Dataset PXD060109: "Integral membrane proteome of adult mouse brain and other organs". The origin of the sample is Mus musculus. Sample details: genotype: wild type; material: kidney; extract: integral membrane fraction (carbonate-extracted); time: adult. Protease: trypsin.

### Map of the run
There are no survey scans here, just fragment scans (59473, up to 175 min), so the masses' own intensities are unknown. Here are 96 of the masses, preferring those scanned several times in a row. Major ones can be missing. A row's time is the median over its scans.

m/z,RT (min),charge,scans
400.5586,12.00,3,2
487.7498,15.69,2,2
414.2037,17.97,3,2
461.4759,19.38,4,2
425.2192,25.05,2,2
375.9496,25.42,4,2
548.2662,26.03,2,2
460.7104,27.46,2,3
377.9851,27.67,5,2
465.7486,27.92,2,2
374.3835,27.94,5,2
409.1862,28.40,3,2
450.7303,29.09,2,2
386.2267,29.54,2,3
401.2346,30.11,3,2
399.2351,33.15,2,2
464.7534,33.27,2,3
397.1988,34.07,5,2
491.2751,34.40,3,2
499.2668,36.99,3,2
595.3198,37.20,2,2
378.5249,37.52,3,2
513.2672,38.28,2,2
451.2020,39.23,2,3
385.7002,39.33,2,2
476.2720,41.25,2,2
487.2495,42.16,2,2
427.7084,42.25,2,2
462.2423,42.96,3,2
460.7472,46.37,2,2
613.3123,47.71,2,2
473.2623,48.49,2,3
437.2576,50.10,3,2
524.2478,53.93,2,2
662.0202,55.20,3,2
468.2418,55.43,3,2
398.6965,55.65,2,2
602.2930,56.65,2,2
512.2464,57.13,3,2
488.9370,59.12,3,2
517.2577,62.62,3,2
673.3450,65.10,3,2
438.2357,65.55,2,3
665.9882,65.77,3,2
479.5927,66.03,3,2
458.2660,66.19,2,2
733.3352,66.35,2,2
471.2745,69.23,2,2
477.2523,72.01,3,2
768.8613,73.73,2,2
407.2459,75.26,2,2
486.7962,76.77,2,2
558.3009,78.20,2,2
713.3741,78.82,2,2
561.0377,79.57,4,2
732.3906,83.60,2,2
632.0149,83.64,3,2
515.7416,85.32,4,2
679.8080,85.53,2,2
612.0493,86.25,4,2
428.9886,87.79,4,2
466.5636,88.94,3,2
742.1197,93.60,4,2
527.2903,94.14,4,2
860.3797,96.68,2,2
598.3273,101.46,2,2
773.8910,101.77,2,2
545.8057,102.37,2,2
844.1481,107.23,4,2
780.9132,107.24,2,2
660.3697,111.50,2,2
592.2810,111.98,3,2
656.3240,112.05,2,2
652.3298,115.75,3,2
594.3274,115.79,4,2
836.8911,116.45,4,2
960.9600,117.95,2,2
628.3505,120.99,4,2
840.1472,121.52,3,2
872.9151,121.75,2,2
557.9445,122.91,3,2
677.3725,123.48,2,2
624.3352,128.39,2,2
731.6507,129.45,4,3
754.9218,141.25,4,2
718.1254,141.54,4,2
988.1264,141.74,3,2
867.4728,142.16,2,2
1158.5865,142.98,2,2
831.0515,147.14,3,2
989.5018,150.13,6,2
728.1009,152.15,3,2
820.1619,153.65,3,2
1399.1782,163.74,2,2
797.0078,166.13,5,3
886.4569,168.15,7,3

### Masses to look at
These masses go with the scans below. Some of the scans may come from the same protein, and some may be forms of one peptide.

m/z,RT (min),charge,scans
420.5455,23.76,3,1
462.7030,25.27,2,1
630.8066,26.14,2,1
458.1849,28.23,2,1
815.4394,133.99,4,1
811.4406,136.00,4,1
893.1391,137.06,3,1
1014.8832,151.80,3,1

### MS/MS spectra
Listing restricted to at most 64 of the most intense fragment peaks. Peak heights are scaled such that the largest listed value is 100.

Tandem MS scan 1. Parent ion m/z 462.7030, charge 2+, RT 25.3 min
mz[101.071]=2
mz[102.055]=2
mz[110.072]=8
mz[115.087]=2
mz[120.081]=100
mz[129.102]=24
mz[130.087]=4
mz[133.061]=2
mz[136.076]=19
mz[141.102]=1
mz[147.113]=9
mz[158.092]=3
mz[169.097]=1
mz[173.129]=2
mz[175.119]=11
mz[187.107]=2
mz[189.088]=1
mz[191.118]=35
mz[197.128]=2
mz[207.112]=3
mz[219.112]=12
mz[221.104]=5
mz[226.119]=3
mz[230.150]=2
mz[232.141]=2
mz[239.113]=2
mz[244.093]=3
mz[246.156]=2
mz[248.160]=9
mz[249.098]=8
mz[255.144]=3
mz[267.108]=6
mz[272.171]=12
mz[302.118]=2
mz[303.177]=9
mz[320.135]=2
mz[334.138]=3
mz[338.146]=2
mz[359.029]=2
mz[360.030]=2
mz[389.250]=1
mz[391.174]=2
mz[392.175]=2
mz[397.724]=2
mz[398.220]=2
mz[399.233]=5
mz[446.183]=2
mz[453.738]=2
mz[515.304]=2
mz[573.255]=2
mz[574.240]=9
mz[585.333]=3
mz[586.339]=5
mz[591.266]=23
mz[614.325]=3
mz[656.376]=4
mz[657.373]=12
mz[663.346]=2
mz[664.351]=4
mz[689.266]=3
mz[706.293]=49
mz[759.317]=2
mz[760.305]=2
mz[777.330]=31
Fragment ions:
- 175.119: y1 +R
- 246.156: y2 +A
- 303.177: y3 +G
- 591.266: y5 +QC(cam)
- 706.293: y6 +D
- 777.330: y7 +A
- 219.112: b2 +FA
- 334.138: b3 +D
- 158.092: y1-NH3
- 446.183: y4-NH3
- 574.240: y5-NH3
- 689.266: y6-NH3
- 759.317: y7-H2O
- 760.305: y7-NH3
- 191.118: a2
- 244.093: internal-DQ
- 101.071: immonium Q
- 120.081: immonium F
Peptide call: FADQC(cam)GAR - 0.99
From: Solute carrier family 22 member 18 (Slc67a1, Q78KK3)

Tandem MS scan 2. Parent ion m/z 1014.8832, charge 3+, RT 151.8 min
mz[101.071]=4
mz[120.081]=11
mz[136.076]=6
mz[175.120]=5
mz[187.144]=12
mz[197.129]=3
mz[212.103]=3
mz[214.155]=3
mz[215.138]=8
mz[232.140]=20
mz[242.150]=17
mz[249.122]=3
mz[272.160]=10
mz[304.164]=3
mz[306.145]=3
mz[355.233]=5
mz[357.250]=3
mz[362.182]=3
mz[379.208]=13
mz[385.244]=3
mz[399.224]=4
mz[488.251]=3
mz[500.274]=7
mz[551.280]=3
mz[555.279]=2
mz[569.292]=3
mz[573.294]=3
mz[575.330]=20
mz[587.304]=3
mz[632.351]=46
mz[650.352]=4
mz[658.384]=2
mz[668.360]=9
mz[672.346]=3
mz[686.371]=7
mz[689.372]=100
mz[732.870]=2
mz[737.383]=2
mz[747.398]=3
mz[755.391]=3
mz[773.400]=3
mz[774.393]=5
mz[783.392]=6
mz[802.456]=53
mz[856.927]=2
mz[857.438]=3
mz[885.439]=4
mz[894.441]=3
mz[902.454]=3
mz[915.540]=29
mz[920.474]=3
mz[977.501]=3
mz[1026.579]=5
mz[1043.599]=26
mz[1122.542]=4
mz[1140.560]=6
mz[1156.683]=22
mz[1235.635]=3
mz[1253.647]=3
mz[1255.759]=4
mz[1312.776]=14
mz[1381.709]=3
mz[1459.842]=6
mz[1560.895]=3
Fragment ions:
- 175.120: y1 +R
- 232.140: y2 +G
- 379.208: y3 +F
- 575.330: y5 +PV
- 632.351: y6 +G
- 689.372: y7 +G
- 802.456: y8 +L
- 915.540: y9 +L
- 1043.599: y10 +Q
- 1156.683: y11 +L
- 1255.759: y12 +V
- 1312.776: y13 +G
- 1459.842: y14 +F
- 1560.895: y15 +T
- 215.138: b2 +TL
- 272.160: b3 +G
- 385.244: b4 +L
- 500.274: b5 +D
- 587.304: b6 +S
- 686.371: b7 +V
- 773.400: b8 +S
- 920.474: b9 +F
- 977.501: b10 +G
- 1140.560: b11 +Y
- 1253.647: b12 +L
- 1381.709: b13 +Q
- 362.182: y3-NH3
- 672.346: y7-NH3
- 1026.579: y10-NH3
- 197.129: b2-H2O
- 569.292: b6-H2O
- 668.360: b7-H2O
- 755.391: b8-H2O
- 902.454: b9-H2O
- 1122.542: b11-H2O
- 1235.635: b12-H2O
- 187.144: a2
- 357.250: a4
- 212.103: internal-GGP
- 214.155: internal-LQ-CO
- 242.150: internal-LQ
- 249.122: internal-TF
- 304.164: internal-FGV
- 306.145: internal-TFG
- 355.233: internal-LQL
- 399.224: internal-LGLD
- 101.071: immonium Q
- 120.081: immonium F
- 136.076: immonium Y
Peptide call: TLGLDSVSFGYLQTTFGVLQLLGGPVFGR - 0.99
From: Solute carrier family 22 member 18 (Slc67a1, Q78KK3)

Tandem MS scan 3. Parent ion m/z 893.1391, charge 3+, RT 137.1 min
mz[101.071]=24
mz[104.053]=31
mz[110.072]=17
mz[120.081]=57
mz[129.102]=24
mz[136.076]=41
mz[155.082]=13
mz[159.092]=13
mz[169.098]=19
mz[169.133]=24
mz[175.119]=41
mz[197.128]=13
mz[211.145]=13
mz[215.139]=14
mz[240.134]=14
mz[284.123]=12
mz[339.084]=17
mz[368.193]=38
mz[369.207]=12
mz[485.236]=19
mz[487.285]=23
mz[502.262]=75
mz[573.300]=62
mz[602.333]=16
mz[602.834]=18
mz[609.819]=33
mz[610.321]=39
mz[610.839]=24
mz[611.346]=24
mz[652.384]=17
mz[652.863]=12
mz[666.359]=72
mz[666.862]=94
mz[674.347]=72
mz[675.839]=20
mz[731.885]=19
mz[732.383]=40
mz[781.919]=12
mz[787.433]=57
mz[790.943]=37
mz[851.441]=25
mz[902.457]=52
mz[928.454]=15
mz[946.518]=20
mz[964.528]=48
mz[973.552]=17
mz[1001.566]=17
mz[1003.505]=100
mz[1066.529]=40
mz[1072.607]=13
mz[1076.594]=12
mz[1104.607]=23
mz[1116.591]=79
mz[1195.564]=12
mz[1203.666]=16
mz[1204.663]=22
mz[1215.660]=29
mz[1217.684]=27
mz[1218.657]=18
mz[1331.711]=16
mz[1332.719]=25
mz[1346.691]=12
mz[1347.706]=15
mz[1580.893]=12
Fragment ions:
- 175.119: y1 +R
- 502.262: y4 +PTE
- 573.300: y5 +A
- 674.347: y6 +T
- 787.433: y7 +L
- 902.457: y8 +D
- 1003.505: y9 +T
- 1116.591: y10 +I
- 1215.660: y11 +V
- 1346.691: y12 +M
- 211.145: b2 +IP
- 851.441: b8
- 964.528: b9 +L
- 1203.666: b12 +PAA
- 602.333: b12^2+
- 1331.711: b13 +Q
- 666.359: b13^2+
- 731.885: b14^2+ +M
- 485.236: y4-NH3
- 732.383: b7-H2O
- 946.518: b9-H2O
- 169.098: internal-PA
- 197.128: internal-TL-H2O
- 215.139: internal-TL
- 240.134: internal-PAA
- 368.193: internal-PAAQ
- 101.071: immonium Q
- 104.053: immonium M
- 110.072: immonium H
- 602.834: b12^2+ isotope
- 666.862: b13^2+ isotope
- 1204.663: b12 isotope
- 1332.719: b13 isotope
- 1347.706: y12 isotope
Peptide call: IPSALMHTLPAAQMVITDLTAPTER - 0.99
From: Solute carrier family 22 member 18 (Slc67a1, Q78KK3)

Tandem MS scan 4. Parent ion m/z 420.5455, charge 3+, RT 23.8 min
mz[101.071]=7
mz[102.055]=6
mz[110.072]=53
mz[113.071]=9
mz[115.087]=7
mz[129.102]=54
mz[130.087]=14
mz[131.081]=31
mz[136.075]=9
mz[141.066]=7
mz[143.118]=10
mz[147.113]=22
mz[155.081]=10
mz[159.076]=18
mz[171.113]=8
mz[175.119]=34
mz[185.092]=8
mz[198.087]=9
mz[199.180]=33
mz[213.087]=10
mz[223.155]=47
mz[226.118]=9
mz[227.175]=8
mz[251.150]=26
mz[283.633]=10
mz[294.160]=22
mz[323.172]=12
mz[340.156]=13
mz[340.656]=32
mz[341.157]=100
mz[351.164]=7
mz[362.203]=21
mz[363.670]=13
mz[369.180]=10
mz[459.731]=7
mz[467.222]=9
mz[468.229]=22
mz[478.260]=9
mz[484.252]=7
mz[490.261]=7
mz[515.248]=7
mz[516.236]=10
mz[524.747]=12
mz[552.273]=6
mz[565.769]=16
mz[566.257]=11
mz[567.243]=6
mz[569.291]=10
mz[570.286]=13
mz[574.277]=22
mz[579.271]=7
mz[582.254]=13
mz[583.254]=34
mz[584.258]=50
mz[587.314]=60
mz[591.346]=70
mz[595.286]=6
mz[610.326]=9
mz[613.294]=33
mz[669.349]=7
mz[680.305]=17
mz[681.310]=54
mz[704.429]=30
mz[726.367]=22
Fragment ions:
- 147.113: y1 +K
- 362.203: y4 +GGT
- 490.261: y5 +Q
- 587.314: y6 +P
- 294.160: y6^2+
- 515.248: b5
- 129.102: y1-H2O
- 130.087: y1-NH3
- 570.286: y6-NH3
- 369.180: b4-H2O
- 102.055: a1
- 101.071: immonium Q
Peptide call: EASVQSAPQGGTK - 0.90
From: Solute carrier family 22 member 18 (Slc67a1, Q78KK3)

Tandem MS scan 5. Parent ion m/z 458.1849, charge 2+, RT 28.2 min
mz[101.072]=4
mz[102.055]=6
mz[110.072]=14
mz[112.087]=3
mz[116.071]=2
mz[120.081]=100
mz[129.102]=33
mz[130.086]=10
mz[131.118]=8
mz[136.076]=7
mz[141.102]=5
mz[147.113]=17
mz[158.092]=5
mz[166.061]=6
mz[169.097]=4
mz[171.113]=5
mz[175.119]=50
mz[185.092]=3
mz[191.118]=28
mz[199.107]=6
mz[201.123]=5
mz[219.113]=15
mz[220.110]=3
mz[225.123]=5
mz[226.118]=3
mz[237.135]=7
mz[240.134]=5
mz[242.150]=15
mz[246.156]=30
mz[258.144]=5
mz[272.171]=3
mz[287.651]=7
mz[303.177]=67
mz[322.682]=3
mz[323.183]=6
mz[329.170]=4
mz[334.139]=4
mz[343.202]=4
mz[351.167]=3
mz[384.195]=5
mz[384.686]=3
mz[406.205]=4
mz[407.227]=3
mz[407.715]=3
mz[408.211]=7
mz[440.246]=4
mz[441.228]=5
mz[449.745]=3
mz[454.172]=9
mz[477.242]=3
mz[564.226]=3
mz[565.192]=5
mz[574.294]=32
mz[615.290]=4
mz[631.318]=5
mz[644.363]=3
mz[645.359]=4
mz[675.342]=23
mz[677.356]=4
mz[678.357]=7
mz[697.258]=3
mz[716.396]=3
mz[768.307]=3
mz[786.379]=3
Relative to scan 1, the neutral mass is about 9.04 Da lighter. The peaks in common include scan 1's b2, b3, y1, y2 and y3. Moved by the same mass: scan 1's y6 to 697.258.
Fragment ions:
- 175.119: y1 +R
- 246.156: y2 +A
- 303.177: y3 +G
- 454.172: y4 +C(triox)
- 697.258: y6 +DQ
- 219.113: b2 +FA
- 334.139: b3 +D
- 158.092: y1-NH3
- 191.118: a2
- 101.072: immonium Q
- 112.087: immonium R-NH3
- 120.081: immonium F
Peptide call: FADQC(triox)GAR - 0.90
From: Solute carrier family 22 member 18 (Slc67a1, Q78KK3)

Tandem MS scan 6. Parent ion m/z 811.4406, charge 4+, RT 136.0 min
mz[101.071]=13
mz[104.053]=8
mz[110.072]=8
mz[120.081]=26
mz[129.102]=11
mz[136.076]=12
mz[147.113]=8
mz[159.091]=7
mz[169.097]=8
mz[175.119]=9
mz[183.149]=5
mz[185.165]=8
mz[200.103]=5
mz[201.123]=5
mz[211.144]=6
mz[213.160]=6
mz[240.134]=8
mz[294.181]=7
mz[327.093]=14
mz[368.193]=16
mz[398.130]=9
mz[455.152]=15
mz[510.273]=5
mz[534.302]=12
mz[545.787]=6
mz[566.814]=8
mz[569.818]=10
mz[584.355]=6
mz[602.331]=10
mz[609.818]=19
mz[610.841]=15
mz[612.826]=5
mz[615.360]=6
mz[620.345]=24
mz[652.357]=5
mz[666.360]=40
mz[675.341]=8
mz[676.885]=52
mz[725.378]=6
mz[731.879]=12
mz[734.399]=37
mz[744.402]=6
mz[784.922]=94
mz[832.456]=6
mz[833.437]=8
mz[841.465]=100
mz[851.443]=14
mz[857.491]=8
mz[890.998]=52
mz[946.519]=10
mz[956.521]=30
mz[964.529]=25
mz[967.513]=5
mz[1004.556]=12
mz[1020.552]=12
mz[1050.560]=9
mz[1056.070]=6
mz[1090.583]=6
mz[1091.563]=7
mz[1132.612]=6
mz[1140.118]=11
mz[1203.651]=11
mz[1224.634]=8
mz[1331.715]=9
Compared with scan 3, this peptide measures about 565.34 Da heavier. Shared peaks include scan 3's b8, b9, b12, b12^2+, b13, b13^2+, b14^2+ and y1.
Fragment ions:
- 175.119: y1 +R
- 584.355: y6
- 534.302: y10^2+
- 569.818: y11^2+ +A
- 620.345: y12^2+ +T
- 676.885: y13^2+ +L
- 734.399: y14^2+ +D
- 784.922: y15^2+ +T
- 841.465: y16^2+ +I
- 890.998: y17^2+ +V
- 956.521: y18^2+ +M
- 1020.552: y19^2+ +Q
- 1056.070: y20^2+ +A
- 1140.118: y22^2+ +PA
- 211.144: b2 +IP
- 851.443: b8
- 964.529: b9 +L
- 1132.612: b11 +PA
- 566.814: b11^2+
- 1203.651: b12 +A
- 602.331: b12^2+
- 1331.715: b13 +Q
- 666.360: b13^2+
- 731.879: b14^2+ +M
- 1050.560: y10-NH3
- 832.456: y16-H2O^2+
- 833.437: b8-H2O
- 946.519: b9-H2O
- 183.149: a2
- 169.097: internal-PA
- 185.165: internal-VI-CO
- 200.103: internal-AQ
- 213.160: internal-VI
- 240.134: internal-PAA
- 368.193: internal-PAAQ
- 101.071: immonium Q
- 104.053: immonium M
- 110.072: immonium H
Peptide call: IPSALMHTLPAAQMVITDLTAPTERPAALGR - 0.99
From: Solute carrier family 22 member 18 (Slc67a1, Q78KK3)

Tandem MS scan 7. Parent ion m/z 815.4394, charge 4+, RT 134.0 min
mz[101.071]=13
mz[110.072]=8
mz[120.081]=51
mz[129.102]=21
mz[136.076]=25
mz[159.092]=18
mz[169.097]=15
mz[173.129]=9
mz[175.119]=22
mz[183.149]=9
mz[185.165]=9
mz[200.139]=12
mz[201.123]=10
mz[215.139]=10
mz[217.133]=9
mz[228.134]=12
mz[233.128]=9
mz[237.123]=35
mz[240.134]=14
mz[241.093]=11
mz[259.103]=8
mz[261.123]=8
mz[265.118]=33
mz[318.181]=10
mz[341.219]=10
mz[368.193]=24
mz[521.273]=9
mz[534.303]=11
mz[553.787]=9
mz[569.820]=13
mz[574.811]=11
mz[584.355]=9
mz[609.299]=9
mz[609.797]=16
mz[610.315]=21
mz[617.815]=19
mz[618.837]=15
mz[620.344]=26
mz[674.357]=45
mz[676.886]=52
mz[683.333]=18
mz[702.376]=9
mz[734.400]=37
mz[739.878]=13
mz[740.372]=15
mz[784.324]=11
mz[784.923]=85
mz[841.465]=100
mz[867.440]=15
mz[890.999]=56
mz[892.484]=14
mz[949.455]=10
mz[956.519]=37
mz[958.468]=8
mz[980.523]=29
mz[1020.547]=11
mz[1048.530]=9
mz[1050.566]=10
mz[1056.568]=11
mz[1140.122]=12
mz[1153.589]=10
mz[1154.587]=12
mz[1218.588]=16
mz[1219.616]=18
Relative to scan 6, this peptide measures about 16.00 Da heavier. The peaks in common include that scan's y13^2+, y14^2+, y15^2+, y16^2+, y17^2+, y18^2+, y19^2+ and y22^2+. Shifted by that mass, divided by the ion's charge: scan 6's b8 to 867.440, b9 to 980.523, b11^2+ to 574.811, b13^2+ to 674.357, b14^2+ to 739.878.
Fragment ions:
- 175.119: y1 +R
- 584.355: y6
- 534.303: y10^2+
- 569.820: y11^2+ +A
- 620.344: y12^2+ +T
- 676.886: y13^2+ +L
- 734.400: y14^2+ +D
- 784.923: y15^2+ +T
- 841.465: y16^2+ +I
- 890.999: y17^2+ +V
- 956.519: y18^2+ +M
- 1020.547: y19^2+ +Q
- 1140.122: y22^2+ +PAA
- 867.440: b8
- 980.523: b9 +L
- 574.811: b11^2+ +PA
- 674.357: b13^2+ +AQ
- 739.878: b14^2+ +M
- 1050.566: y10-NH3
- 183.149: a2
- 169.097: internal-PA
- 215.139: internal-TL
- 240.134: internal-PAA
- 368.193: internal-PAAQ
- 101.071: immonium Q
- 110.072: immonium H
Peptide call: IPSALM(ox)HTLPAAQMVITDLTAPTERPAALGR - 0.99
From: Solute carrier family 22 member 18 (Slc67a1, Q78KK3)

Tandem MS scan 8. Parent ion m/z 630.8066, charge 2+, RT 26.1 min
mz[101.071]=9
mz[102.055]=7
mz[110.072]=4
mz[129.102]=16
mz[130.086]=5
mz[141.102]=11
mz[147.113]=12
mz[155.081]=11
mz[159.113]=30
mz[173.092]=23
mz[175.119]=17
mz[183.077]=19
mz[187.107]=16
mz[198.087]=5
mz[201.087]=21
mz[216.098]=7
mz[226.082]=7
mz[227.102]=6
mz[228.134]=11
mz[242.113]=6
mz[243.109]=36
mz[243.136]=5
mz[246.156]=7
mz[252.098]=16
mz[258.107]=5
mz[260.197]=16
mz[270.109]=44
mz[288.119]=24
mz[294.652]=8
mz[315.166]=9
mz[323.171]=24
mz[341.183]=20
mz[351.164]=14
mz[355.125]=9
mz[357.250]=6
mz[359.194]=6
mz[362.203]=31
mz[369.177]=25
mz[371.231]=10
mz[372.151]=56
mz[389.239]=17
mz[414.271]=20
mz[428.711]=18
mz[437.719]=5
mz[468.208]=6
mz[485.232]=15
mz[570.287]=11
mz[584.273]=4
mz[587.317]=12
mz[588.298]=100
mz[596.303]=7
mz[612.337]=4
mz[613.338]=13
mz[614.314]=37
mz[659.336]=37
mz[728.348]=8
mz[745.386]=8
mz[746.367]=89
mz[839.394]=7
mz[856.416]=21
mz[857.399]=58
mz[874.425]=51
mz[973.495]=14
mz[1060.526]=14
Compared with scan 4, this peptide measures about 0.98 Da heavier. Recurring here: scan 4's y1 and y4. Shifted by that mass, divided by the ion's charge: that scan's y6 to 588.298, y6^2+ to 294.652.
Fragment ions:
- 147.113: y1 +K
- 362.203: y4 +GGT
- 588.298: y6 +PQ(deam)
- 294.652: y6^2+
- 659.336: y7 +A
- 746.367: y8 +S
- 874.425: y9 +Q
- 437.719: y9^2+
- 973.495: y10 +V
- 1060.526: y11 +S
- 201.087: b2 +EA
- 288.119: b3 +S
- 129.102: y1-H2O
- 130.086: y1-NH3
- 570.287: y6-H2O
- 856.416: y9-H2O
- 857.399: y9-NH3
- 428.711: y9-H2O^2+
- 183.077: b2-H2O
- 270.109: b3-H2O
- 369.177: b4-H2O
- 102.055: a1
- 173.092: a2
- 159.113: internal-SV-CO
- 187.107: internal-SV
- 198.087: internal-QS-H2O
- 216.098: internal-QS
- 227.102: internal-PQ(deam)
- 228.134: internal-VQ
- 315.166: internal-SVQ
- 101.071: immonium Q
Peptide call: EASVQSAPQ(deam)GGTK - 0.98
From: Solute carrier family 22 member 18 (Slc67a1, Q78KK3)

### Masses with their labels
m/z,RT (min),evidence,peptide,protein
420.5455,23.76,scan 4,EASVQSAPQGGTK,Slc67a1
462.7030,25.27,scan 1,FADQC(cam)GAR,Slc67a1
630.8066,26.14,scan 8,EASVQSAPQ(deam)GGTK,Slc67a1
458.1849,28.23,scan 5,FADQC(triox)GAR,Slc67a1
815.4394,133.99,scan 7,IPSALM(ox)HTLPAAQMVITDLTAPTERPAALGR,Slc67a1
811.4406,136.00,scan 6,IPSALMHTLPAAQMVITDLTAPTERPAALGR,Slc67a1
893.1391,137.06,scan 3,IPSALMHTLPAAQMVITDLTAPTER,Slc67a1
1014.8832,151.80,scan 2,TLGLDSVSFGYLQTTFGVLQLLGGPVFGR,Slc67a1

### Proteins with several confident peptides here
- Scans 1, 2, 3, 4, 5, 6, 7 and 8: 5 peptides of Solute carrier family 22 member 18 (Slc67a1, Q78KK3). These scans cover residues 37-73, 109-139 and 192-204 of its 406 residues.